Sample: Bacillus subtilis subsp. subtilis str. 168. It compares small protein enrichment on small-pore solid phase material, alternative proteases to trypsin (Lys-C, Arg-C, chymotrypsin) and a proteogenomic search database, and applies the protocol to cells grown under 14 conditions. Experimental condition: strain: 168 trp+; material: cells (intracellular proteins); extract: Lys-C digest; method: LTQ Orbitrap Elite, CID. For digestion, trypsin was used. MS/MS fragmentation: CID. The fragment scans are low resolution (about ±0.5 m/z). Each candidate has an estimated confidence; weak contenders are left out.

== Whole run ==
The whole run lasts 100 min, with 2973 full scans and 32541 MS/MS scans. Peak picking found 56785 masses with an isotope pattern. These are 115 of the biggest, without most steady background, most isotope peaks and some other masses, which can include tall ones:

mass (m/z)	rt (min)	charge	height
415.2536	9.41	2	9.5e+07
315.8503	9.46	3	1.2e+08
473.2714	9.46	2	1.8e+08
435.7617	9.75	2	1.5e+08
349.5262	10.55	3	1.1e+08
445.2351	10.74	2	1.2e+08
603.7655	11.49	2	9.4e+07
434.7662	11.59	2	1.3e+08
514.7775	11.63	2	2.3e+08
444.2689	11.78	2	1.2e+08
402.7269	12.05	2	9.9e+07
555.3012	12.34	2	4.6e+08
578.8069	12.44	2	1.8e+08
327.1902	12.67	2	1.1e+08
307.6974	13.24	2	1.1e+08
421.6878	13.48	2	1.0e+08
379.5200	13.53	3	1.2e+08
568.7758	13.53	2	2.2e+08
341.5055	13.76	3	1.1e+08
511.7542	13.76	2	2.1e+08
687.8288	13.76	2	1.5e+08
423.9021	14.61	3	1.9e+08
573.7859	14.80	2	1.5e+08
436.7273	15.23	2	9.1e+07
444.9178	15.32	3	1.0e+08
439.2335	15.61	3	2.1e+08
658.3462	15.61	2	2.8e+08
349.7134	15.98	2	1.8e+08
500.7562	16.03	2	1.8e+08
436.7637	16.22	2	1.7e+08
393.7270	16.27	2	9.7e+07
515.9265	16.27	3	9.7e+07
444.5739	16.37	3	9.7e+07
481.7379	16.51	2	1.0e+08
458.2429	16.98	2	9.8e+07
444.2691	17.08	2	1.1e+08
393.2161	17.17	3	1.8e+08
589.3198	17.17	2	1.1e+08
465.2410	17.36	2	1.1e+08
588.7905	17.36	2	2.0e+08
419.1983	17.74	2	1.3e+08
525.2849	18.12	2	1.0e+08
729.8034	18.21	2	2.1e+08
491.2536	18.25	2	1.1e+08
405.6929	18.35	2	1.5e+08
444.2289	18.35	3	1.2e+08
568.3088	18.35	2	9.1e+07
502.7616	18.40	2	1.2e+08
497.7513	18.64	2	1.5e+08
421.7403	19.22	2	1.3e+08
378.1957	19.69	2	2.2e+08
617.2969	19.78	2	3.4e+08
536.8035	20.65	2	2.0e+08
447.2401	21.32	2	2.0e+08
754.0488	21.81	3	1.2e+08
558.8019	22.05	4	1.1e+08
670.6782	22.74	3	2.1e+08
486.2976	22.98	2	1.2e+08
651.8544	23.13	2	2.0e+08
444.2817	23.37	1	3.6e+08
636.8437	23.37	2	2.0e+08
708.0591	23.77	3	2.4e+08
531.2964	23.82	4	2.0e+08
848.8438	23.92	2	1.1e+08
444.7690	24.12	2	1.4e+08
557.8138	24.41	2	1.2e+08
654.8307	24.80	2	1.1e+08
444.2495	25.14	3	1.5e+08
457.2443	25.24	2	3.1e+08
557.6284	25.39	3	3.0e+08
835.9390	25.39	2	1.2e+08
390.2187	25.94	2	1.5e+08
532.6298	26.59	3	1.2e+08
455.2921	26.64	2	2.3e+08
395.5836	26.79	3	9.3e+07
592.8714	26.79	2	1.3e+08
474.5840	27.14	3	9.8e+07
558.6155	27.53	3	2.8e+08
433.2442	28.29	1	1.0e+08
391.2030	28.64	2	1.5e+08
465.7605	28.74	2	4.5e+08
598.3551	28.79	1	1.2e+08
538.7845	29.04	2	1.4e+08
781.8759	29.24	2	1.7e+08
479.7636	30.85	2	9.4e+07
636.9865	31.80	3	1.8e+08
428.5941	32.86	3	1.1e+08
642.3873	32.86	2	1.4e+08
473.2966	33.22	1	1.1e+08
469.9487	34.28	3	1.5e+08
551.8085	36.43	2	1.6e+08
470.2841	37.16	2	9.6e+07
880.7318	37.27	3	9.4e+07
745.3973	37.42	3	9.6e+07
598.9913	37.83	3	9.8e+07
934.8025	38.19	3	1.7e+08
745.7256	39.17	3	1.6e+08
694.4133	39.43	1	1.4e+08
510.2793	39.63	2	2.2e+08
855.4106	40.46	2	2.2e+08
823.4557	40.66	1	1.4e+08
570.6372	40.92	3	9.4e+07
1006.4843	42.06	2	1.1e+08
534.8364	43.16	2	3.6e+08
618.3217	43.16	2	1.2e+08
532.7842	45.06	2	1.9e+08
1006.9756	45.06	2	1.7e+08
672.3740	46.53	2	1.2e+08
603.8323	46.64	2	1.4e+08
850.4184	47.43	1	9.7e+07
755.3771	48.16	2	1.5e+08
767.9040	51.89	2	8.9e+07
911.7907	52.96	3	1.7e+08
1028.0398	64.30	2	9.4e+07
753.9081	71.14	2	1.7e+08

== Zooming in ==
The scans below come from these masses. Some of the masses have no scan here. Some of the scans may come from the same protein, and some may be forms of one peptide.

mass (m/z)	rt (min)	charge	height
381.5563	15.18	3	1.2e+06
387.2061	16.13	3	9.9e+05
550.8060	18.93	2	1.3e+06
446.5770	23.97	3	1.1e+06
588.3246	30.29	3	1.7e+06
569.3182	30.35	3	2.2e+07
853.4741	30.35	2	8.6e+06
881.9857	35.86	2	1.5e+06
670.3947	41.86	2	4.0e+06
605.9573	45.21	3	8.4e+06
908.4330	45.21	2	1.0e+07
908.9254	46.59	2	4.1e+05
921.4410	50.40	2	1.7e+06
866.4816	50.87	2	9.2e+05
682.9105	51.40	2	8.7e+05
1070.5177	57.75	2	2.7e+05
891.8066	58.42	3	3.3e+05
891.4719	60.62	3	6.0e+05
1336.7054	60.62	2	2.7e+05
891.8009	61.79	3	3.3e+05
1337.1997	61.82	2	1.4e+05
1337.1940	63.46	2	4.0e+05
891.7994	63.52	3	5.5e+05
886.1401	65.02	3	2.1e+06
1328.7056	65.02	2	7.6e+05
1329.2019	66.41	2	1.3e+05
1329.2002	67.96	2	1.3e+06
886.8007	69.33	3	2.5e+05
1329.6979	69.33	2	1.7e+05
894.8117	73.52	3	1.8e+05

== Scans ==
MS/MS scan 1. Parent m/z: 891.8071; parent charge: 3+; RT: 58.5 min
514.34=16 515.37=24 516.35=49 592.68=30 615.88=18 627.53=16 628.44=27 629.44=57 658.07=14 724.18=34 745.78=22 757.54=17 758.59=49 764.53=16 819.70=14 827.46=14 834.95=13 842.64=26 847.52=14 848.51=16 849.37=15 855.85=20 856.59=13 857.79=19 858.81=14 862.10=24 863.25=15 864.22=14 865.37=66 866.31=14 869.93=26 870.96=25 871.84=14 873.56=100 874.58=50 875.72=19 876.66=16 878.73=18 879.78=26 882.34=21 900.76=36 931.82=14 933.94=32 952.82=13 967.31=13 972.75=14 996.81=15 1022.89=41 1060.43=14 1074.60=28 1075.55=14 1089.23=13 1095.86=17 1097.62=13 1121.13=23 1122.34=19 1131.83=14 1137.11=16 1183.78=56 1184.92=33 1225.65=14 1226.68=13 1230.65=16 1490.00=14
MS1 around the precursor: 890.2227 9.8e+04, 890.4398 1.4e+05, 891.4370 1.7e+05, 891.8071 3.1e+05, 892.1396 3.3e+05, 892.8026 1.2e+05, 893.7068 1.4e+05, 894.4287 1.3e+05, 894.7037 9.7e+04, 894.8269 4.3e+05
Assignment: ALNGM[+15.9949]DSLLSIVQMPGGVPVATTSIGK as its M+1 isotope - 80%; something unlisted - 20%
From: N5-carboxyaminoimidazole ribonucleotide mutase (purE, P12044), if the peptide is right
Peak labels:
  515.37 y11^2
  592.68 y13^2
  658.07 y14^2
  873.56 y9
  874.58 y9 13C
  900.76 b18^2
  972.75 y10
  1183.78 y13
  1184.92 y13 13C
  1230.65 b12

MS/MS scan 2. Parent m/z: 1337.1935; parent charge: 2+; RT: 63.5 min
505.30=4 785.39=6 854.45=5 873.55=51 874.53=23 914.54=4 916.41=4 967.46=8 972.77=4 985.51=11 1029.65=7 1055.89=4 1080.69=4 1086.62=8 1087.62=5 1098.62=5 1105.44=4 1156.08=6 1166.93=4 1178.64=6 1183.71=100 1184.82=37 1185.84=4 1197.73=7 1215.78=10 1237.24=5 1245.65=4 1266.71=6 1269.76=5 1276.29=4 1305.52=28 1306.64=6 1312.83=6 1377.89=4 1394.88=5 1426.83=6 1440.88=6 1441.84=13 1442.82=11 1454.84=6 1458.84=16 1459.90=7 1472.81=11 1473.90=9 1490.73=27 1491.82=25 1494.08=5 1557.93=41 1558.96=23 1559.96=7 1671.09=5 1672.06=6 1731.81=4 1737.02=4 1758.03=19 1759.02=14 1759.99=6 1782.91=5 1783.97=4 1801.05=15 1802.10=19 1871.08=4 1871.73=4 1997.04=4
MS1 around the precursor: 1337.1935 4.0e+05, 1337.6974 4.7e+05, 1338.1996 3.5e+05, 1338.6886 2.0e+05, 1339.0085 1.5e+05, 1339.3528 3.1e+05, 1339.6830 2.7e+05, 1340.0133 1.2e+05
Assignment: ALN[+0.9840]GMDSLLSIVQM[+15.9949]PGGVPVATTSIGK - 80%; something unlisted - 20%
From: N5-carboxyaminoimidazole ribonucleotide mutase (purE, P12044), if the peptide is right
Peak labels:
  505.30 y5
  785.39 b8-H2O
  873.55 y9
  874.53 y9 13C
  916.41 b9
  972.77 y10
  985.51 b10-H2O
  1029.65 y11
  1086.62 y12
  1087.62 y12 13C
  1098.62 b11-H2O
  1183.71 y13
  1184.82 y13 13C
  1197.73 b12-H2O
  1215.78 b12
  1312.83 y14-H2O
  1440.88 y15-H2O
  1441.84 y15-NH3
  1442.82 y15-NH3 13C
  1458.84 y15
  1459.90 y15 13C
  1472.81 b14-H2O
  1473.90 b14-H2O 13C
  1490.73 b14
  1491.82 b14 13C
  1557.93 y16
  1558.96 y16 13C
  1671.09 y17
  1672.06 y17 13C
  1758.03 y18
  1759.02 y18 13C
  1782.91 b18-H2O
  1801.05 b18
  1802.10 b18 13C
  1871.08 y19
  1997.04 b20

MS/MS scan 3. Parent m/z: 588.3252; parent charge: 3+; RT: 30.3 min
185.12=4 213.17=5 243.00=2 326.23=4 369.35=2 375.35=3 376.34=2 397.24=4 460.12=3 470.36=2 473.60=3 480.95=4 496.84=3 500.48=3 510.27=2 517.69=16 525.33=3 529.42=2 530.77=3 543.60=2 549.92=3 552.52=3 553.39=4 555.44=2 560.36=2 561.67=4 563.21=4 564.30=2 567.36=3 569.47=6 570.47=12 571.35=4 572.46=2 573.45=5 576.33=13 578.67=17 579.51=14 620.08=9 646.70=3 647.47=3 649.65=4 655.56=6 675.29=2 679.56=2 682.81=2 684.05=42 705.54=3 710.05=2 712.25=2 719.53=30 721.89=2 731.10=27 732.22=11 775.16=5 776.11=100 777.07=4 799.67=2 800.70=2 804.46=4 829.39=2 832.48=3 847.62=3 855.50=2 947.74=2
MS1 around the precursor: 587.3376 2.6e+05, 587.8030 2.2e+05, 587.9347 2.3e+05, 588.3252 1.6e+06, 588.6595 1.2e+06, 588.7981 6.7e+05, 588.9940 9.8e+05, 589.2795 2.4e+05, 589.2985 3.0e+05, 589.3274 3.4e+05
Assignment: VIIAGAGGAAH[+57.0215]LPGMTAAK - 40%; VIIAGAGGAAHLPGM[+57.0215]TAAK - 30%; something unlisted - 30%
From: N5-carboxyaminoimidazole ribonucleotide mutase (purE, P12044), if the peptide is right
Peak labels (top candidate):
  185.12 a2
  213.17 b2
  326.23 b3
  397.24 b4
  517.69 y17^3
  525.33 b6
  620.08 y13^2
  684.05 y15^2
  719.53 y16^2
  776.11 y17^2
  832.48 y18^2

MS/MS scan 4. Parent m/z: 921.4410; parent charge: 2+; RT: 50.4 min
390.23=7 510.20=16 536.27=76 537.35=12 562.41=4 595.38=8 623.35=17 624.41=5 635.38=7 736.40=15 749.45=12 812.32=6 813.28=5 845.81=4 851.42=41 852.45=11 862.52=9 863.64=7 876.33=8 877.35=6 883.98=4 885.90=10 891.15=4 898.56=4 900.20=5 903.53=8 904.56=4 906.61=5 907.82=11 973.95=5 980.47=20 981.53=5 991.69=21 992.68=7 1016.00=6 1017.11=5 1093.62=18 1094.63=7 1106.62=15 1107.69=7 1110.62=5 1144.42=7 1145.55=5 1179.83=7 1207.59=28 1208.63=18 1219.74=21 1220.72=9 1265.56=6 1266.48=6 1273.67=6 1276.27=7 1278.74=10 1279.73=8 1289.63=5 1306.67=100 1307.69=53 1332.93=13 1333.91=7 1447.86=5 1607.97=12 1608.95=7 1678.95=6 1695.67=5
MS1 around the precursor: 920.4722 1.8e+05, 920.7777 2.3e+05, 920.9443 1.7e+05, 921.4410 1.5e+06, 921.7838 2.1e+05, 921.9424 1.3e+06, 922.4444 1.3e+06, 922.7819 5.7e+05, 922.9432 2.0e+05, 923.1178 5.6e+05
Assignment: [+26.0157]-HAC[+57.0215]DILDELNVPYEK - 85%; something unlisted - 15%
From: N5-carboxyaminoimidazole ribonucleotide mutase (purE, P12044)
Peak labels:
  510.20 b4
  536.27 y4
  537.35 y4 13C
  595.38 a5
  623.35 b5
  624.41 b5 13C
  635.38 y5
  736.40 b6
  749.45 y6
  851.42 b7
  852.45 b7 13C
  862.52 y7
  980.47 b8
  981.53 b8 13C
  991.69 y8
  992.68 y8 13C
  1093.62 b9
  1094.63 b9 13C
  1106.62 y9
  1107.69 y9 13C
  1207.59 b10
  1208.63 b10 13C
  1219.74 y10
  1220.72 y10 13C
  1278.74 a11
  1289.63 b11-NH3
  1306.67 b11
  1307.69 b11 13C
  1332.93 y11
  1333.91 y11 13C
  1447.86 y12
  1607.97 y13
  1608.95 y13 13C

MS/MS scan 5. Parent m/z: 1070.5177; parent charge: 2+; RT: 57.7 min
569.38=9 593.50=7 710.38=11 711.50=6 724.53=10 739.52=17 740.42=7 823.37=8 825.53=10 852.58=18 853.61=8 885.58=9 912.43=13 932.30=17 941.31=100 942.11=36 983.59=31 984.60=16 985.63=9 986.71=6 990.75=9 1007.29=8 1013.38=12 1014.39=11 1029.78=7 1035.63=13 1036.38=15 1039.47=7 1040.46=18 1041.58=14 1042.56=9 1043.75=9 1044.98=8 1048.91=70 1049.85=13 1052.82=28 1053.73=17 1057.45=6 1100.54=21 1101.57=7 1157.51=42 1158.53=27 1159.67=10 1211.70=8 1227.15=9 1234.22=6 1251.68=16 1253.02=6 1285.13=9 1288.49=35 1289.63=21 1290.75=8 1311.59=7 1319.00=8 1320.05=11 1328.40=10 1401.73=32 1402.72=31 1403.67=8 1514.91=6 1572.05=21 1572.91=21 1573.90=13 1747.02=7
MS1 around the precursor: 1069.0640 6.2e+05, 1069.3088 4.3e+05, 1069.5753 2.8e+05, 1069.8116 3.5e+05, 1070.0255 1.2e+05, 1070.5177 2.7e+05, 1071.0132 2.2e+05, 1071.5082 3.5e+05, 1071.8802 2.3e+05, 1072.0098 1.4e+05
Assignment: MQPLVGIIMGSTSDWETM[+15.9949]K - 85%; something unlisted - 15%
From: N5-carboxyaminoimidazole ribonucleotide mutase (purE, P12044)
Peak labels:
  569.38 b5
  710.38 y5
  739.52 b7
  740.42 b7 13C
  825.53 y6
  852.58 b8
  853.61 b8 13C
  912.43 y7
  941.31 y17^2
  983.59 b9
  984.60 b9 13C
  1013.38 y8
  1100.54 y9
  1101.57 y9 13C
  1157.51 y10
  1158.53 y10 13C
  1211.70 b12-NH3
  1288.49 y11
  1289.63 y11 13C
  1401.73 y12
  1402.72 y12 13C
  1514.91 y13

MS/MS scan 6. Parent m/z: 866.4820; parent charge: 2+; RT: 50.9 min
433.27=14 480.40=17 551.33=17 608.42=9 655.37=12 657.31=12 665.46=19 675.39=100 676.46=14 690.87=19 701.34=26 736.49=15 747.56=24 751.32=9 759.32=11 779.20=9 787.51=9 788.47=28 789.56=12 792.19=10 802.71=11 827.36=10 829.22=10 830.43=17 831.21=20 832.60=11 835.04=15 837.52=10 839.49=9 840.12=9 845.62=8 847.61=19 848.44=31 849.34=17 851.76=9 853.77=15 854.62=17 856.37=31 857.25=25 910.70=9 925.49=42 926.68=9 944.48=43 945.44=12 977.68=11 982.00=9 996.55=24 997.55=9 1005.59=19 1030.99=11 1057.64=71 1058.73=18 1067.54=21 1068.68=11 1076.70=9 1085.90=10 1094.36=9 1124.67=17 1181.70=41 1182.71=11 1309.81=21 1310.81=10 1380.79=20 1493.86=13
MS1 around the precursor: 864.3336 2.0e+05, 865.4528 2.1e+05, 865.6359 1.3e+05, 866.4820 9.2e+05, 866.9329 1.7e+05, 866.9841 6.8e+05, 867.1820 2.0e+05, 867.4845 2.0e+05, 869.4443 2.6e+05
Assignment: [+26.0157]-VIIAGAGGAAHLPGMTAAK - 90%
From: N5-carboxyaminoimidazole ribonucleotide mutase (purE, P12044)
Peak labels:
  480.40 b5
  551.33 b6
  608.42 b7
  655.37 y15^2
  665.46 b8
  675.39 y7
  676.46 y7 13C
  690.87 y16^2
  736.49 b9
  747.56 y17^2
  788.47 y8
  789.56 y8 13C
  925.49 y9
  926.68 y9 13C
  944.48 b11
  945.44 b11 13C
  996.55 y10
  997.55 y10 13C
  1057.64 b12
  1058.73 b12 13C
  1067.54 y11
  1068.68 y11 13C
  1124.67 y12
  1181.70 y13
  1182.71 y13 13C
  1309.81 y15
  1310.81 y15 13C
  1380.79 y16
  1493.86 y17

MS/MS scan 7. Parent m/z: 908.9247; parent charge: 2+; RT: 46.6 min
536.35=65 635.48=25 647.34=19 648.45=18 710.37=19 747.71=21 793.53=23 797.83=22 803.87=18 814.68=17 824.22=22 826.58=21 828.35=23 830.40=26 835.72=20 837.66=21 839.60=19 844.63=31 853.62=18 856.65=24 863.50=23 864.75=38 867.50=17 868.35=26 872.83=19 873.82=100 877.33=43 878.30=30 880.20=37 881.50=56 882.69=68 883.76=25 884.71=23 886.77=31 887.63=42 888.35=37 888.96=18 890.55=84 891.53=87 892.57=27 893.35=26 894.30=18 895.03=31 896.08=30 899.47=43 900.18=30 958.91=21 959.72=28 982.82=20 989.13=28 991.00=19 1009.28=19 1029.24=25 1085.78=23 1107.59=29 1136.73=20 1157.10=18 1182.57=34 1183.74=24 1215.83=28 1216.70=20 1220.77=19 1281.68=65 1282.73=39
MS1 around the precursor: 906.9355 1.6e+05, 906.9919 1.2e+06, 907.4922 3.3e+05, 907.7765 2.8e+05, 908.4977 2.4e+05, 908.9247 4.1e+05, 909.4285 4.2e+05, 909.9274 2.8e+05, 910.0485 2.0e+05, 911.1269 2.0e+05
Compared with scan 4, this peptide measures about 25.03 Da lighter. The peaks in common include that scan's y4 and y5. Shifted by that mass: that scan's b10 to 1182.57, b11 to 1281.68.
Assignment: HAC[+57.0215]DILDELN[+0.9840]VPYEK - 50%; something unlisted - 50%
From: N5-carboxyaminoimidazole ribonucleotide mutase (purE, P12044), if the peptide is right
Peak labels:
  536.35 y4
  635.48 y5
  710.37 b6
  863.50 y7
  900.18 parent-H2O^2
  1107.59 y9
  1182.57 b10
  1183.74 b10 13C
  1220.77 y10
  1281.68 b11
  1282.73 b11 13C

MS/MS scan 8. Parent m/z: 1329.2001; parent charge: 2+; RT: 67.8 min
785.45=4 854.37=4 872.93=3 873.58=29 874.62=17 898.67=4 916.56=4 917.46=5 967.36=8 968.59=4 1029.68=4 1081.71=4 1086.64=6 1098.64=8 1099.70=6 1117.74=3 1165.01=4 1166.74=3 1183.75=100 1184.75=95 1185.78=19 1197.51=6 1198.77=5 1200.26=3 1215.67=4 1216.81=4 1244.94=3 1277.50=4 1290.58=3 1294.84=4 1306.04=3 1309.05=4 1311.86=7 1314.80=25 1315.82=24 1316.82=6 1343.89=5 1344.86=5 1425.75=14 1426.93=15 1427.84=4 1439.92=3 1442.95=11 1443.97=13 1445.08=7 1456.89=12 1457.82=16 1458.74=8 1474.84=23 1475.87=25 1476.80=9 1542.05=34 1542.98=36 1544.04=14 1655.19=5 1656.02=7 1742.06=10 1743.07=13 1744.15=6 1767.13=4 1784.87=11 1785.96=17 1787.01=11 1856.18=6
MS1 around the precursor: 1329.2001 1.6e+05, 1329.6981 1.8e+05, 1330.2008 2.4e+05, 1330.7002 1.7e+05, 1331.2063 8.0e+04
Assignment: ALN[+0.9840]GMDSLLSIVQMPGGVPVATTSIGK - 70%; something unlisted - 30%
From: N5-carboxyaminoimidazole ribonucleotide mutase (purE, P12044), if the peptide is right
Peak labels:
  785.45 b8-H2O
  873.58 y9
  874.62 y9 13C
  916.56 b9
  1029.68 y11
  1086.64 y12
  1098.64 b11-H2O
  1166.74 y13-NH3
  1183.75 y13
  1198.77 b12-NH3
  1215.67 b12
  1314.80 y14
  1315.82 y14 13C
  1343.89 b13
  1425.75 y15-NH3
  1426.93 y15-NH3 13C
  1442.95 y15
  1456.89 b14-H2O
  1457.82 b14-NH3
  1458.74 b14-NH3 13C
  1474.84 b14
  1475.87 b14 13C
  1542.05 y16
  1542.98 y16 13C
  1742.06 y18
  1784.87 b18

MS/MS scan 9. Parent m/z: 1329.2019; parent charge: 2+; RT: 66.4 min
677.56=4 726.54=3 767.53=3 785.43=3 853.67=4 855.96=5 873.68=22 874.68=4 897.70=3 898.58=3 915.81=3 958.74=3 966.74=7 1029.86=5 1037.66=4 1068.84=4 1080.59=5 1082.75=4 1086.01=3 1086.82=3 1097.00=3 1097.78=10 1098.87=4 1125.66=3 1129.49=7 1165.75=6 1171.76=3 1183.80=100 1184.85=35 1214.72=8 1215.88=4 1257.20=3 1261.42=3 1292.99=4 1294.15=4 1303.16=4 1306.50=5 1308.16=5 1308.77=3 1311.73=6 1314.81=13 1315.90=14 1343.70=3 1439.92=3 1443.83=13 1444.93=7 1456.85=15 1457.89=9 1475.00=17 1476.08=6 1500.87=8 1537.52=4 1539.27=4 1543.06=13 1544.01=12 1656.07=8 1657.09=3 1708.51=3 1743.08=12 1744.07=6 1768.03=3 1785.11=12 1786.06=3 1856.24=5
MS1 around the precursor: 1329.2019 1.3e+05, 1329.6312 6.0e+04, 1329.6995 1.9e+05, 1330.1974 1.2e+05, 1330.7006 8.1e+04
Assignment: ALNGMDSLLSIVQ[+0.9840]MPGGVPVATTSIGK - 99%
From: N5-carboxyaminoimidazole ribonucleotide mutase (purE, P12044)
Peak labels:
  677.56 y7
  785.43 b8-NH3
  873.68 y9
  874.68 y9 13C
  897.70 b9-H2O
  1029.86 y11
  1068.84 y12-H2O
  1097.78 b11-H2O
  1098.87 b11-H2O 13C
  1165.75 y13-H2O
  1183.80 y13
  1184.85 y13 13C
  1214.72 b12
  1215.88 b12 13C
  1314.81 y14
  1315.90 a13
  1343.70 b13
  1443.83 y15
  1444.93 y15 13C
  1456.85 b14-H2O
  1475.00 b14
  1476.08 b14 13C
  1543.06 y16
  1544.01 y16 13C
  1656.07 y17
  1657.09 y17 13C
  1743.08 y18
  1744.07 y18 13C
  1768.03 b18-NH3
  1785.11 b18
  1786.06 b18 13C
  1856.24 y19

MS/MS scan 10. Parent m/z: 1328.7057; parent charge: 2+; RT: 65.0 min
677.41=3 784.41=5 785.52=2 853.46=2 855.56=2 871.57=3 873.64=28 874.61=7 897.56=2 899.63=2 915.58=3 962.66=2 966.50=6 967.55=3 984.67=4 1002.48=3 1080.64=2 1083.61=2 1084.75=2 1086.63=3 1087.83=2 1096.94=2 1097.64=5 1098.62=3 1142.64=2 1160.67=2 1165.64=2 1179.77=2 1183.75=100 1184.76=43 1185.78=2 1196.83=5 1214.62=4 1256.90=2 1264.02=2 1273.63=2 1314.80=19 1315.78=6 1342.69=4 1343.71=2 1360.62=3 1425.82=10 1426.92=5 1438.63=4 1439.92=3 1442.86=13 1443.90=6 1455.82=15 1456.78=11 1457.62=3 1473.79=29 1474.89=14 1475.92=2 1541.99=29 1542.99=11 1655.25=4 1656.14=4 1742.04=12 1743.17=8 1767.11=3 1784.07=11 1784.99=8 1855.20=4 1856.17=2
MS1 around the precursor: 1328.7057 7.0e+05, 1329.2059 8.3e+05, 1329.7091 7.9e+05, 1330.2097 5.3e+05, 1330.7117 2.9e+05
Compared with scan 9, this peptide measures about 0.99 Da lighter. The peaks in common include that scan's b12, y7, y9, y13 and y14.
Assignment: ALNGMDSLLSIVQMPGGVPVATTSIGK - 90%
From: N5-carboxyaminoimidazole ribonucleotide mutase (purE, P12044)
Peak labels:
  677.41 y7
  784.41 b8-H2O
  855.56 y9-H2O
  871.57 y18^2
  873.64 y9
  874.61 y9 13C
  897.56 b9-H2O
  915.58 b9
  1002.48 b10
  1086.63 y12
  1087.83 y12 13C
  1097.64 b11-H2O
  1165.64 y13-H2O
  1183.75 y13
  1184.76 y13 13C
  1196.83 b12-H2O
  1214.62 b12
  1314.80 y14
  1315.78 y14 13C
  1342.69 b13
  1343.71 b13 13C
  1425.82 y15-NH3
  1426.92 y15-NH3 13C
  1442.86 y15
  1443.90 y15 13C
  1455.82 b14-H2O
  1473.79 b14
  1474.89 b14 13C
  1541.99 y16
  1542.99 y16 13C
  1742.04 y18
  1743.17 y18 13C
  1767.11 b18-NH3
  1784.07 b18
  1784.99 b18 13C
  1855.20 y19
  1856.17 y19 13C

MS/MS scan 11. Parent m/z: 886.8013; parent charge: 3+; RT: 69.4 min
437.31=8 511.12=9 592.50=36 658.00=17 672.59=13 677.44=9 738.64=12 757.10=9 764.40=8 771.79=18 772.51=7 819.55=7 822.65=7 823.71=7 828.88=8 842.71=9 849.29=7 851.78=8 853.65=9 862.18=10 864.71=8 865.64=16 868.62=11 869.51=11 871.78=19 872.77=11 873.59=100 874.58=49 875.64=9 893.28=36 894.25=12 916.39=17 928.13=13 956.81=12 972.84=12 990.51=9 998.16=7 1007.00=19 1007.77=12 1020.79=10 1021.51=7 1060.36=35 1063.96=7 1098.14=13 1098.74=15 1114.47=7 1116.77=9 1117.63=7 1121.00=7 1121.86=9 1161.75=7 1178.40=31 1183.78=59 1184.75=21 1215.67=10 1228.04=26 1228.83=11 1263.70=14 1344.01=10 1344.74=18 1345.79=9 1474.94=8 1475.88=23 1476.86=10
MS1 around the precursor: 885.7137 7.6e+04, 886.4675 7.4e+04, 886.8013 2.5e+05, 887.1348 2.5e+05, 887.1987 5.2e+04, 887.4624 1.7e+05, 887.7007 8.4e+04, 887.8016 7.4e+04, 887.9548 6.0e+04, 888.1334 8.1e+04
Assignment: ALN[+0.9840]GMDSLLSIVQMPGGVPVATTSIGK as its M+1 isotope - 50%; ALN[+0.9840]GMDSLLSIVQ[+0.9840]MPGGVPVATTSIGK - 35%; something unlisted - 15%
From: N5-carboxyaminoimidazole ribonucleotide mutase (purE, P12044)
Peak labels (top candidate):
  437.31 y9^2
  592.50 y13^2
  658.00 y14^2
  672.59 b13^2
  677.44 y7
  771.79 y16^2
  871.78 y18^2
  873.59 y9
  874.58 y9 13C
  893.28 b18^2
  916.39 b9
  928.13 y19^2
  972.84 y10
  1116.77 b11
  1117.63 b11 13C
  1183.78 y13
  1184.75 y13 13C
  1215.67 b12
  1228.04 b25^2
  1474.94 b14

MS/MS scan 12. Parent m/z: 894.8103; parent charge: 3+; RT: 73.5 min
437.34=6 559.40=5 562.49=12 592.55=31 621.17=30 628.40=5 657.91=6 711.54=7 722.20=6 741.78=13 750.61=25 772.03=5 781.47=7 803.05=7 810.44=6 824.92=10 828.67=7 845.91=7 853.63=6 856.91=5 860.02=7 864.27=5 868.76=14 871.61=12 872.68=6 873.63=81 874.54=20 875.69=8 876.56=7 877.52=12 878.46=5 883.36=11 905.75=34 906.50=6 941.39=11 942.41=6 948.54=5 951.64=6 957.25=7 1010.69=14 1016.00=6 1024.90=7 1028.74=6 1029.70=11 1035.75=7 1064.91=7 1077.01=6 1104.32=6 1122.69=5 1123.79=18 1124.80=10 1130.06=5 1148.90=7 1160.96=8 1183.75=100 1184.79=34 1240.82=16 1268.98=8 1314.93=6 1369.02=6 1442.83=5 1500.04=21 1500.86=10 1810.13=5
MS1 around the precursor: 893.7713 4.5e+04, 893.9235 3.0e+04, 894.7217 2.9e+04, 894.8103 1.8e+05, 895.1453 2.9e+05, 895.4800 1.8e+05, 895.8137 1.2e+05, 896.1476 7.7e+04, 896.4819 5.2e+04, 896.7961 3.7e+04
Assignment: [+26.0157]-ALNGMDSLLSIVQMPGGVPVATTSIGK - 30%; something unlisted - 70%
From: N5-carboxyaminoimidazole ribonucleotide mutase (purE, P12044), if the peptide is right
Peak labels:
  437.34 y9^2
  592.55 y13^2
  621.17 b12^2
  628.40 b6
  657.91 y14^2
  722.20 y15^2
  741.78 b14-H2O^2
  750.61 b14^2
  810.44 b8-H2O
  871.61 y18^2
  873.63 y9
  874.54 y9 13C
  905.75 b18^2
  1010.69 b10-H2O
  1029.70 y11
  1123.79 b11-H2O
  1124.80 b11-H2O 13C
  1183.75 y13 or b24^2
  1240.82 b12
  1268.98 b26^2
  1314.93 y14
  1442.83 y15
  1500.04 b14
  1500.86 b14 13C
  1810.13 b18

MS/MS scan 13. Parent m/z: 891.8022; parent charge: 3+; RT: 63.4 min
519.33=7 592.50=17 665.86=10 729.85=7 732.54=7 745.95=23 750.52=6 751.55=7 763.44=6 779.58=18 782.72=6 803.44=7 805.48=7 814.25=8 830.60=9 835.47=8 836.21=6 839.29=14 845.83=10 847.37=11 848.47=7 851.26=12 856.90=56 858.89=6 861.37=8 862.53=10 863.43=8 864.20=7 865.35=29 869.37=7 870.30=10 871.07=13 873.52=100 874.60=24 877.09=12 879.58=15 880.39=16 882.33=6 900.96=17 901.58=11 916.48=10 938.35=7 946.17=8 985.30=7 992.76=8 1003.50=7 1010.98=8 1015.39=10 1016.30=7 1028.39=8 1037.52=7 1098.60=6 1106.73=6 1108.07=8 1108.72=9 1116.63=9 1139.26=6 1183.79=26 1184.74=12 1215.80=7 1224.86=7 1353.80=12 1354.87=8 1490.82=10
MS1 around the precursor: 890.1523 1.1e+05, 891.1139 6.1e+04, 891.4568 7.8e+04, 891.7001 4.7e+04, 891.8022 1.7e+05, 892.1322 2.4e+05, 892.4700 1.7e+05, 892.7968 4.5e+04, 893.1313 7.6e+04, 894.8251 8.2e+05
Against scan 9, the neutral mass is about 16.00 Da heavier. Shared peaks include scan 9's y9 and y13. Moved by the same mass: that scan's b14 to 1490.82.
Assignment: ALN[+0.9840]GMDSLLSIVQM[+15.9949]PGGVPVATTSIGK - 80%; something unlisted - 20%
From: N5-carboxyaminoimidazole ribonucleotide mutase (purE, P12044), if the peptide is right
Peak labels:
  592.50 y13^2
  665.86 y14^2
  729.85 y15^2
  745.95 b14^2
  779.58 y16^2
  803.44 b8
  836.21 y17^2
  873.52 y9
  874.60 y9 13C
  879.58 y18^2
  900.96 b18^2
  916.48 b9
  992.76 y20^2
  1003.50 b10
  1098.60 b11-H2O
  1116.63 b11
  1183.79 y13
  1184.74 y13 13C
  1215.80 b12
  1490.82 b14

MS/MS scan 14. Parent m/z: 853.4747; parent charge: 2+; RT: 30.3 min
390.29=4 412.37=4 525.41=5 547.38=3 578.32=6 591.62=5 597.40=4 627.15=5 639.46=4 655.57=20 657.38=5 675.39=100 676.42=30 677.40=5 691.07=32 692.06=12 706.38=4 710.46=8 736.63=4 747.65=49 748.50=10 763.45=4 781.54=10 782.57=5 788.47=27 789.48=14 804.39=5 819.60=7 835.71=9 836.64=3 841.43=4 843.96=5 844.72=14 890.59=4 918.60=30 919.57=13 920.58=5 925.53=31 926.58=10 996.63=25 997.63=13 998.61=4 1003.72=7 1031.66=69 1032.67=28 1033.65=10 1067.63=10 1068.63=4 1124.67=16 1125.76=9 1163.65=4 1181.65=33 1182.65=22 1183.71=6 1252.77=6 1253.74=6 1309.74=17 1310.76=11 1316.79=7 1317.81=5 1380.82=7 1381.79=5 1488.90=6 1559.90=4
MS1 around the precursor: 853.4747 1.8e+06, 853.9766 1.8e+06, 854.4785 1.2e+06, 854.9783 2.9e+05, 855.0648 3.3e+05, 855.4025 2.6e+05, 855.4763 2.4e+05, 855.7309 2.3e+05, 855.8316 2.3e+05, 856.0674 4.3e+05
Relative to scan 6, this peptide measures about 26.01 Da lighter. Recurring here: that scan's y11, y12, y13, y15, y15^2, y16, y16^2 and y17^2. Shifted by that mass: scan 6's b6 to 525.41, b8 to 639.46, b9 to 710.46, b11 to 918.60, b12 to 1031.66.
Assignment: VIIAGAGGAAHLPGMTAAK - 99%
From: N5-carboxyaminoimidazole ribonucleotide mutase (purE, P12044)
Peak labels:
  390.29 y4
  525.41 b6
  578.32 y6
  639.46 b8
  655.57 y15^2
  657.38 y7-H2O
  675.39 y7
  676.42 y7 13C
  691.07 y16^2
  710.46 b9
  747.65 y17^2
  763.45 b10-H2O
  781.54 b10
  782.57 b10 13C
  788.47 y8
  789.48 y8 13C
  844.72 parent-H2O^2
  890.59 a11
  918.60 b11
  919.57 b11 13C
  925.53 y9
  926.58 y9 13C
  996.63 y10
  997.63 y10 13C
  1003.72 a12
  1031.66 b12
  1032.67 b12 13C
  1067.63 y11
  1068.63 y11 13C
  1124.67 y12
  1125.76 y12 13C
  1163.65 y13-H2O
  1181.65 y13
  1182.65 y13 13C
  1252.77 y14
  1253.74 y14 13C
  1309.74 y15
  1310.76 y15 13C
  1316.79 b15
  1317.81 b15 13C
  1380.82 y16
  1381.79 y16 13C
  1488.90 b17
  1559.90 b18

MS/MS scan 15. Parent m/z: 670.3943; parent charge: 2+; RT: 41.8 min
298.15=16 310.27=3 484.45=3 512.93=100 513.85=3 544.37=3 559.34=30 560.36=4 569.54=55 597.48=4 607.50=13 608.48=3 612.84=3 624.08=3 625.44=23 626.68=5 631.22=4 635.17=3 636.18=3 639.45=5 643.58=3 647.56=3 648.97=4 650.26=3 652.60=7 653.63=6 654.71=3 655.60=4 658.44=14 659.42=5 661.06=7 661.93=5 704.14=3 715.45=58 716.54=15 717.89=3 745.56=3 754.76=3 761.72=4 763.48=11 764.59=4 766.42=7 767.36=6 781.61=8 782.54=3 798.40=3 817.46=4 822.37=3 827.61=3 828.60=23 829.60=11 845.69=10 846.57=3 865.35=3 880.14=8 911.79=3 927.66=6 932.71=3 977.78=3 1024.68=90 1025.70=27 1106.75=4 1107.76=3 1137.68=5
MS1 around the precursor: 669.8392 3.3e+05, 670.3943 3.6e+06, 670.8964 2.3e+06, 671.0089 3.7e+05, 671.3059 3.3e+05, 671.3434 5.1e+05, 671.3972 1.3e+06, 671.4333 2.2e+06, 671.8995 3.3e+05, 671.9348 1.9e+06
Assignment: TTLPVIGVPVQ[+0.9840]SK - 98%
From: N5-carboxyaminoimidazole ribonucleotide mutase (purE, P12044)
Peak labels:
  298.15 b3-H2O
  484.45 a5
  512.93 y10^2
  559.34 y5
  560.36 y5 13C
  569.54 y11^2
  597.48 a6
  607.50 b6-H2O
  608.48 b6-H2O 13C
  625.44 b6
  658.44 y6
  659.42 y6 13C
  715.45 y7
  716.54 y7 13C
  763.48 b8-H2O
  764.59 b8-H2O 13C
  781.61 b8
  782.54 b8 13C
  828.60 y8
  829.60 y8 13C
  927.66 y9
  977.78 b10
  1024.68 y10
  1025.70 y10 13C
  1106.75 b11
  1107.76 b11 13C
  1137.68 y11

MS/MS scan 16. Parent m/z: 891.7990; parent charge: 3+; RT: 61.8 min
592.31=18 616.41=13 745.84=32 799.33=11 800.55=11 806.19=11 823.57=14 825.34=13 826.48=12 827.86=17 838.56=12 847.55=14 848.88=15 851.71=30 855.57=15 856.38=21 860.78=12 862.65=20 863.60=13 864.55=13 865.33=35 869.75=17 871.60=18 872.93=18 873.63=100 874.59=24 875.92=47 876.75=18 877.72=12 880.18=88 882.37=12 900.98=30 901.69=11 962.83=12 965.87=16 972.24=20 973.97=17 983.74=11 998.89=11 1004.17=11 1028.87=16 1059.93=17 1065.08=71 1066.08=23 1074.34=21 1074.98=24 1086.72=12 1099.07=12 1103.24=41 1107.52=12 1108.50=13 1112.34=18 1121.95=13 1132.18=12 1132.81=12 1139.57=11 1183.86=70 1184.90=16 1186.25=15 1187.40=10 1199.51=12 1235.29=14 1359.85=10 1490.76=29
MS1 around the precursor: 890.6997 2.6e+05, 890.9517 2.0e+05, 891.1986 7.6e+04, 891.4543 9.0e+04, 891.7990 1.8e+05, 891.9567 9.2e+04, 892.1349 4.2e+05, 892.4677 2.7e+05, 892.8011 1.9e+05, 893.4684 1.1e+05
Against scan 9, this peptide measures about 15.99 Da heavier. Recurring here: scan 9's y9 and y13. Shifted by that mass: scan 9's b13 to 1359.85, b14 to 1490.76.
Assignment: ALN[+0.9840]GM[+15.9949]DSLLSIVQMPGGVPVATTSIGK - 85%; something unlisted - 15%
From: N5-carboxyaminoimidazole ribonucleotide mutase (purE, P12044)
Peak labels:
  592.31 y13^2
  745.84 b14^2
  851.71 b17^2
  855.57 y9-H2O
  871.60 y18^2
  873.63 y9
  874.59 y9 13C
  900.98 b18^2
  1086.72 y12
  1132.81 b11
  1183.86 y13
  1184.90 y13 13C
  1359.85 b13
  1490.76 b14

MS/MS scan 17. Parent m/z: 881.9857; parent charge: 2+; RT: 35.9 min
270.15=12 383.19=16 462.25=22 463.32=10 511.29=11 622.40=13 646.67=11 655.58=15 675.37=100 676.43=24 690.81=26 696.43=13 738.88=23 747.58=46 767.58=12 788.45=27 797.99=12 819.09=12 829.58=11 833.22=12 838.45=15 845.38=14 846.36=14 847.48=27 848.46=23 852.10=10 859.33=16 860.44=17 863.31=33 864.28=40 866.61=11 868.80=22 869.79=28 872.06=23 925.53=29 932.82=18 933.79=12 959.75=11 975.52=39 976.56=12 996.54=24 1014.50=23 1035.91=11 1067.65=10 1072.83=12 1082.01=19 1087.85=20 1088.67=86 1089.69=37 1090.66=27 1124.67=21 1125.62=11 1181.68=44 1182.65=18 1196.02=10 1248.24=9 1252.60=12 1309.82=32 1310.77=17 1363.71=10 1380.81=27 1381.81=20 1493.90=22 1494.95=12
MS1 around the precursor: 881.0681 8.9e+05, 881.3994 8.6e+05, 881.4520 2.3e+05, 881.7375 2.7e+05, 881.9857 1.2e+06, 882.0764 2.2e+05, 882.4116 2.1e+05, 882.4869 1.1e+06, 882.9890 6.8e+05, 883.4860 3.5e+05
Compared with scan 14, this peptide measures about 57.02 Da heavier. Recurring here: that scan's y12, y13, y14, y15, y15^2, y16, y16^2 and y17^2. Shifted by that mass: scan 14's b8 to 696.43, b9 to 767.58, b10 to 838.45, b11 to 975.52, b12 to 1088.67.
Assignment: [+57.0215]-VIIAGAGGAAHLPGMTAAK - 70%; something unlisted - 30%
From: N5-carboxyaminoimidazole ribonucleotide mutase (purE, P12044), if the peptide is right
Peak labels:
  270.15 b2
  383.19 b3
  511.29 b5
  655.58 y15^2
  675.37 y7
  676.43 y7 13C
  690.81 y16^2
  696.43 b8
  747.58 y17^2
  767.58 b9
  788.45 y8
  838.45 b10
  925.53 y9
  975.52 b11
  976.56 b11 13C
  996.54 y10
  1067.65 y11
  1088.67 b12
  1089.69 b12 13C
  1124.67 y12
  1125.62 y12 13C
  1181.68 y13
  1182.65 y13 13C
  1252.60 y14
  1309.82 y15
  1310.77 y15 13C
  1363.71 y16-NH3
  1380.81 y16
  1381.81 y16 13C
  1493.90 y17
  1494.95 y17 13C

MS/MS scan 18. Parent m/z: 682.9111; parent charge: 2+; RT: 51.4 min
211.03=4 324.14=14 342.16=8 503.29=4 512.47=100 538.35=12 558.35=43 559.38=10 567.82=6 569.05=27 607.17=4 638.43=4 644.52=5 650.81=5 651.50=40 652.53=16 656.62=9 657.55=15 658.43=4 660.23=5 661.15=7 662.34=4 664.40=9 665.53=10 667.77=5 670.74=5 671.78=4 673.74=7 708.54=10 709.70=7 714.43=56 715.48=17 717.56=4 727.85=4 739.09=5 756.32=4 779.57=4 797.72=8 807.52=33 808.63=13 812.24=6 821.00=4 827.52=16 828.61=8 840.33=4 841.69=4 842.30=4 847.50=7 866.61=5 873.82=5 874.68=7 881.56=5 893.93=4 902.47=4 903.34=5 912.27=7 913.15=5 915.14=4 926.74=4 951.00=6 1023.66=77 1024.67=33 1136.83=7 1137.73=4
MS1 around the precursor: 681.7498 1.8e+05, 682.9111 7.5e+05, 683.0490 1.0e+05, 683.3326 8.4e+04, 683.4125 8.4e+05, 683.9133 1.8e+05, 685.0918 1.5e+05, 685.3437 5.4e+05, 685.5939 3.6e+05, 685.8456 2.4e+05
Assignment: [+26.0157]-TTLPVIGVPVQSK - 90%
From: N5-carboxyaminoimidazole ribonucleotide mutase (purE, P12044)
Peak labels:
  211.03 b2-H2O
  324.14 b3-H2O
  342.16 b3
  512.47 y10^2
  538.35 b5
  558.35 y5
  559.38 y5 13C
  569.05 y11^2
  651.50 b6
  652.53 b6 13C
  657.55 y6
  658.43 y6 13C
  708.54 b7
  714.43 y7
  715.48 y7 13C
  779.57 a8
  807.52 b8
  808.63 b8 13C
  827.52 y8
  828.61 y8 13C
  926.74 y9
  1023.66 y10
  1024.67 y10 13C
  1136.83 y11
  1137.73 y11 13C

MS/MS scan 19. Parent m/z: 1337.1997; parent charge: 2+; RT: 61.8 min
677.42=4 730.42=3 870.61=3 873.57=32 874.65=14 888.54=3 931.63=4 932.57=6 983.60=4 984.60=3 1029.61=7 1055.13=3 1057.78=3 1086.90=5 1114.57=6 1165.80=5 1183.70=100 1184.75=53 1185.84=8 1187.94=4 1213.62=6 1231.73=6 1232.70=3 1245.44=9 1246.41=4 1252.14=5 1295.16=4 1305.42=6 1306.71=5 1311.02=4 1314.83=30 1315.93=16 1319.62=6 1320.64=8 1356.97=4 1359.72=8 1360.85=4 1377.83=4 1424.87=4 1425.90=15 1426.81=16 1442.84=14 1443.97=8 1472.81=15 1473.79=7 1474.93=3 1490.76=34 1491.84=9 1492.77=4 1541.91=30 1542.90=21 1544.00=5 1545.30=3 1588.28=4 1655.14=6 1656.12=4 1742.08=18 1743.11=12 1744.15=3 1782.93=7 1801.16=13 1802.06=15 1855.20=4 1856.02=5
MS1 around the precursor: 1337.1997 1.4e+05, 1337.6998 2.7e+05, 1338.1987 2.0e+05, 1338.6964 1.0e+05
The same neutral mass as scan 16, in a different charge state and at about the same time. Shared peaks include that scan's b13, b14, y9 and y13.
Assignment: ALN[+0.9840]GM[+15.9949]DSLLSIVQMPGGVPVATTSIGK - 85%; something unlisted - 15%
From: N5-carboxyaminoimidazole ribonucleotide mutase (purE, P12044)
Peak labels:
  677.42 y7
  873.57 y9
  874.65 y9 13C
  932.57 b9
  1029.61 y11
  1114.57 b11-H2O
  1165.80 y13-H2O
  1183.70 y13
  1184.75 y13 13C
  1213.62 b12-H2O
  1231.73 b12
  1232.70 b12 13C
  1245.44 y25^2
  1314.83 y14
  1315.93 y14 13C
  1359.72 b13
  1360.85 b13 13C
  1424.87 y15-H2O
  1442.84 y15
  1443.97 y15 13C
  1472.81 b14-H2O
  1490.76 b14
  1491.84 b14 13C
  1541.91 y16
  1542.90 y16 13C
  1742.08 y18
  1743.11 y18 13C
  1782.93 b18-H2O
  1855.20 y19
  1856.02 y19 13C

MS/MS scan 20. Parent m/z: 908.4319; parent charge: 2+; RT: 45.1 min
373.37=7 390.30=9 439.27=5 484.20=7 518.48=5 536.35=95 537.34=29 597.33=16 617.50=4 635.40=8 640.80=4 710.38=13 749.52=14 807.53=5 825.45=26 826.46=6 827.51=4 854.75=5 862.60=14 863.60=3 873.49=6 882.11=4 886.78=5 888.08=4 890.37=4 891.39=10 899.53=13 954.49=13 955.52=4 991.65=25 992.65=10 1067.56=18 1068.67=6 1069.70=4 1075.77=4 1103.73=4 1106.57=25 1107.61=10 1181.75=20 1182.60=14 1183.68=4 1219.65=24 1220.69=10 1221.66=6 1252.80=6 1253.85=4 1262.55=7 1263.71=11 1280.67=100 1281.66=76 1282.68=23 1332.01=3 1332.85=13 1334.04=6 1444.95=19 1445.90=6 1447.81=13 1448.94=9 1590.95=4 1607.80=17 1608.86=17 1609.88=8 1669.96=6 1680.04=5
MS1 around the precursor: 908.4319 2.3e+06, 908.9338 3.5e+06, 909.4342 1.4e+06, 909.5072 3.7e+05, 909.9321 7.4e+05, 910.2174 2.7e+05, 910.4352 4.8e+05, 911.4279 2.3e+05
Relative to scan 4, the neutral mass is about 26.02 Da lighter. Shared peaks include that scan's y6, y7, y8, y9, y10, y11, y12 and y13. Shifted by that mass: that scan's b4 to 484.20, b5 to 597.33, b6 to 710.38, b7 to 825.45, b8 to 954.49.
Assignment: HAC[+57.0215]DILDELNVPYEK - 99%
From: N5-carboxyaminoimidazole ribonucleotide mutase (purE, P12044)
Peak labels:
  439.27 y3
  484.20 b4
  518.48 y4-H2O
  536.35 y4
  537.34 y4 13C
  597.33 b5
  617.50 y5-H2O
  635.40 y5
  710.38 b6
  749.52 y6
  807.53 b7-H2O
  825.45 b7
  826.46 b7 13C
  862.60 y7
  863.60 y7 13C
  899.53 parent-H2O^2
  954.49 b8
  955.52 b8 13C
  991.65 y8
  992.65 y8 13C
  1067.56 b9
  1068.67 b9 13C
  1106.57 y9
  1107.61 y9 13C
  1181.75 b10
  1182.60 b10 13C
  1219.65 y10
  1220.69 y10 13C
  1262.55 b11-H2O
  1263.71 b11-NH3
  1280.67 b11
  1281.66 b11 13C
  1332.85 y11
  1334.04 y11 13C
  1447.81 y12
  1448.94 y12 13C
  1590.95 y13-NH3
  1607.80 y13
  1608.86 y13 13C
  1669.96 b14

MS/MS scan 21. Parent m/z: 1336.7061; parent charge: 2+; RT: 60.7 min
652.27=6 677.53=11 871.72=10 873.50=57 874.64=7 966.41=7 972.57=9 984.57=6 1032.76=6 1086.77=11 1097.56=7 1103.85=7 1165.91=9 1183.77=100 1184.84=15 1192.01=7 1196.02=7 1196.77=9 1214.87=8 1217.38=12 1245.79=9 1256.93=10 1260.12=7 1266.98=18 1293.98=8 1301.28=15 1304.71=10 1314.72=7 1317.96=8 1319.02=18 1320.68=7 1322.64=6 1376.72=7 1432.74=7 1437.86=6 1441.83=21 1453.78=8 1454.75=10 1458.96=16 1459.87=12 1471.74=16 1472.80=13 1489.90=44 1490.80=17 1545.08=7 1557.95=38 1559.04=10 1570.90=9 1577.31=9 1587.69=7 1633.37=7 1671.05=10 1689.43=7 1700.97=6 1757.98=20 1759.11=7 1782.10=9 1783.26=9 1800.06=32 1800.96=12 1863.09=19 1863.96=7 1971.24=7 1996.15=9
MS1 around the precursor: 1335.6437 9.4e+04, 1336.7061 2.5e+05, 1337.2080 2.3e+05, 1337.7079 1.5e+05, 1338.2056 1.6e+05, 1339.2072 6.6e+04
Against scan 16, the neutral mass is about 0.98 Da lighter. The peaks in common include that scan's y9, y12 and y13.
Assignment: ALNGMDSLLSIVQM[+15.9949]PGGVPVATTSIGK - 90%
From: N5-carboxyaminoimidazole ribonucleotide mutase (purE, P12044)
Peak labels:
  677.53 y7
  873.50 y9
  874.64 y9 13C
  972.57 y10
  984.57 b10-H2O
  1086.77 y12
  1097.56 b11-H2O
  1183.77 y13
  1184.84 y13 13C
  1196.77 b12-H2O
  1214.87 b12
  1301.28 y26^2
  1441.83 y15-NH3
  1458.96 y15
  1459.87 y15 13C
  1489.90 b14
  1490.80 b14 13C
  1557.95 y16
  1559.04 y16 13C
  1671.05 y17
  1700.97 b17
  1757.98 y18
  1759.11 y18 13C
  1782.10 b18-H2O
  1783.26 b18-H2O 13C
  1800.06 b18
  1800.96 b18 13C
  1996.15 b20

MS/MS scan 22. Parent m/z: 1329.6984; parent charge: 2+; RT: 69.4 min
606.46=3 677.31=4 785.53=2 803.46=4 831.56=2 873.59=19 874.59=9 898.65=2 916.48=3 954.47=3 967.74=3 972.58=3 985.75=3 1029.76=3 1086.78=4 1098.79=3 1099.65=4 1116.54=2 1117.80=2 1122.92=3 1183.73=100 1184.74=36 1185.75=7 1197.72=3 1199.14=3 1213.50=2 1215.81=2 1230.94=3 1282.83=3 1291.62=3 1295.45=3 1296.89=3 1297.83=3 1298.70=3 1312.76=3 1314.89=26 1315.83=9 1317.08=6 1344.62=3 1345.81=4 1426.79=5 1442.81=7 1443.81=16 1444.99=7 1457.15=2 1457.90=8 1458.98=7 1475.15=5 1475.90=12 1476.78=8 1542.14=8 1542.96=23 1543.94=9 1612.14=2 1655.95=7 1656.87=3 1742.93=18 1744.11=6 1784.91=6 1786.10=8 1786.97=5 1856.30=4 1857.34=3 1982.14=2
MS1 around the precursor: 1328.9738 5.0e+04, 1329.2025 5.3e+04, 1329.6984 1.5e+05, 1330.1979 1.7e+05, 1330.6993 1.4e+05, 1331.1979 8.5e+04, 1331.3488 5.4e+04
Compared with scan 9, the neutral mass is about 0.99 Da heavier. The peaks in common include scan 9's y9, y11, y13, y14, y15, y16, y17 and y18.
Assignment: ALN[+0.9840]GMDSLLSIVQ[+0.9840]MPGGVPVATTSIGK - 80%; something unlisted - 20%
From: N5-carboxyaminoimidazole ribonucleotide mutase (purE, P12044), if the peptide is right
Peak labels:
  606.46 y6
  677.31 y7
  785.53 b8-H2O
  803.46 b8
  873.59 y9
  874.59 y9 13C
  898.65 b9-H2O
  916.48 b9
  972.58 y10
  1029.76 y11
  1086.78 y12
  1098.79 b11-H2O
  1099.65 b11-NH3
  1116.54 b11
  1183.73 y13
  1184.74 y13 13C
  1197.72 b12-H2O
  1215.81 b12
  1296.89 y14-H2O
  1314.89 y14
  1315.83 y14 13C
  1344.62 b13
  1426.79 y15-NH3
  1443.81 y15
  1444.99 y15 13C
  1457.90 b14-H2O
  1458.98 b14-H2O 13C
  1475.90 b14
  1476.78 b14 13C
  1542.96 y16
  1543.94 y16 13C
  1655.95 y17
  1656.87 y17 13C
  1742.93 y18
  1744.11 y18 13C
  1786.10 b18
  1786.97 b18 13C
  1982.14 b20

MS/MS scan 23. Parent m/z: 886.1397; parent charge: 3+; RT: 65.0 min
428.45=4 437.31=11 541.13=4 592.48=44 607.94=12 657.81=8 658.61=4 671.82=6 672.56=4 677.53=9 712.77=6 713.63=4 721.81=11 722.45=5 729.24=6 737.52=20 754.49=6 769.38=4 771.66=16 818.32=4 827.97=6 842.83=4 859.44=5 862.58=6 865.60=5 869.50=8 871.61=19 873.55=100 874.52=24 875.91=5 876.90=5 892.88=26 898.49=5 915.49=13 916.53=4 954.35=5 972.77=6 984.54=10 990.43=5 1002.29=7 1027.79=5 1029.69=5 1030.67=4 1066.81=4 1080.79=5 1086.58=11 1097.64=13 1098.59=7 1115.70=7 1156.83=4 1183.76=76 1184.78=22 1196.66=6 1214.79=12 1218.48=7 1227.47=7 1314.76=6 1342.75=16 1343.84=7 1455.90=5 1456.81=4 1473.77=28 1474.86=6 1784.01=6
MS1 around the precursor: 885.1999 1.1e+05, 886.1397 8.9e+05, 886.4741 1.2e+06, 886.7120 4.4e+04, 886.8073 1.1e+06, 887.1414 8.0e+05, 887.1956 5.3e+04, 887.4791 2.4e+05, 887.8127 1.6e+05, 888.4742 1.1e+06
Same neutral mass as scan 10, at another charge and at about the same time. The peaks in common include scan 10's b14, b18, y7, y9, y12, y13, y14 and y18^2.
Assignment: ALNGMDSLLSIVQMPGGVPVATTSIGK - 99%
From: N5-carboxyaminoimidazole ribonucleotide mutase (purE, P12044)
Peak labels:
  437.31 y9^2
  592.48 y13^2
  607.94 b12^2
  657.81 y14^2
  671.82 b13^2
  677.53 y7
  721.81 y15^2
  737.52 b14^2
  771.66 y16^2
  827.97 y17^2
  862.58 y18-H2O^2
  871.61 y18^2
  873.55 y9
  874.52 y9 13C
  892.88 b18^2
  898.49 b9-NH3
  915.49 b9
  916.53 b9 13C
  984.54 b10-H2O or y20^2
  1029.69 y11
  1030.67 y11 13C
  1086.58 y12
  1097.64 b11-H2O
  1115.70 b11
  1183.76 y13
  1184.78 y13 13C
  1196.66 b12-H2O
  1214.79 b12
  1314.76 y14
  1342.75 b13
  1343.84 b13 13C
  1473.77 b14
  1474.86 b14 13C
  1784.01 b18

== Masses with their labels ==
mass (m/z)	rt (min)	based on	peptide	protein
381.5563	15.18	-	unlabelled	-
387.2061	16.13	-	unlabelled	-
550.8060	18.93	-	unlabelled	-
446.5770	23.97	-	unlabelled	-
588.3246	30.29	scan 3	VIIAGAGGAAH[+57.0215]LPGMTAAK (only a guess)	purE, if the peptide is right
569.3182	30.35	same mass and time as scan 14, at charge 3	VIIAGAGGAAHLPGMTAAK	purE
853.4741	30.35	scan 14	VIIAGAGGAAHLPGMTAAK	purE
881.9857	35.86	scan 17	[+57.0215]-VIIAGAGGAAHLPGMTAAK (uncertain)	purE, if the peptide is right
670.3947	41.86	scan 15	TTLPVIGVPVQ[+0.9840]SK	purE
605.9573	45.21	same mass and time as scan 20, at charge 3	HAC[+57.0215]DILDELNVPYEK	purE
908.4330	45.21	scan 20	HAC[+57.0215]DILDELNVPYEK	purE
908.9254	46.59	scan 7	HAC[+57.0215]DILDELN[+0.9840]VPYEK (uncertain)	purE, if the peptide is right
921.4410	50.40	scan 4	[+26.0157]-HAC[+57.0215]DILDELNVPYEK	purE
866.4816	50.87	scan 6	[+26.0157]-VIIAGAGGAAHLPGMTAAK	purE
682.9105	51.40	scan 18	[+26.0157]-TTLPVIGVPVQSK	purE
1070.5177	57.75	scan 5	MQPLVGIIMGSTSDWETM[+15.9949]K	purE
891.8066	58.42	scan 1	ALNGM[+15.9949]DSLLSIVQMPGGVPVATTSIGK as its M+1 isotope (uncertain)	purE, if the peptide is right
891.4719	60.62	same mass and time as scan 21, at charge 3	ALNGMDSLLSIVQM[+15.9949]PGGVPVATTSIGK	purE
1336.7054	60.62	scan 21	ALNGMDSLLSIVQM[+15.9949]PGGVPVATTSIGK	purE
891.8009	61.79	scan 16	ALN[+0.9840]GM[+15.9949]DSLLSIVQMPGGVPVATTSIGK	purE
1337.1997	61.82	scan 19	ALN[+0.9840]GM[+15.9949]DSLLSIVQMPGGVPVATTSIGK	purE
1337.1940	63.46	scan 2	ALN[+0.9840]GMDSLLSIVQM[+15.9949]PGGVPVATTSIGK (uncertain)	purE, if the peptide is right
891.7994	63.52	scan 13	ALN[+0.9840]GMDSLLSIVQM[+15.9949]PGGVPVATTSIGK (uncertain)	purE, if the peptide is right
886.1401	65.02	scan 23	ALNGMDSLLSIVQMPGGVPVATTSIGK	purE
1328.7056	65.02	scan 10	ALNGMDSLLSIVQMPGGVPVATTSIGK	purE
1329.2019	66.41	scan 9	ALNGMDSLLSIVQ[+0.9840]MPGGVPVATTSIGK	purE
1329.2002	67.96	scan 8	ALN[+0.9840]GMDSLLSIVQMPGGVPVATTSIGK (uncertain)	purE, if the peptide is right
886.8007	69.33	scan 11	ALN[+0.9840]GMDSLLSIVQMPGGVPVATTSIGK as its M+1 isotope (uncertain)	purE
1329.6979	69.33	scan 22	ALN[+0.9840]GMDSLLSIVQ[+0.9840]MPGGVPVATTSIGK (uncertain)	purE, if the peptide is right
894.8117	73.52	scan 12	[+26.0157]-ALNGMDSLLSIVQMPGGVPVATTSIGK (only a guess)	purE, if the peptide is right

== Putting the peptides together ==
- Scans 4, 5, 6, 9, 10, 11, 14, 15, 16, 18, 19, 20, 21 and 23: 5 peptides of N5-carboxyaminoimidazole ribonucleotide mutase (purE, P12044). These scans cover residues 1-34 and 60-118 of its 162 residues. Scans 1, 2, 3, 7, 8, 12, 13, 17 and 22 may belong here too.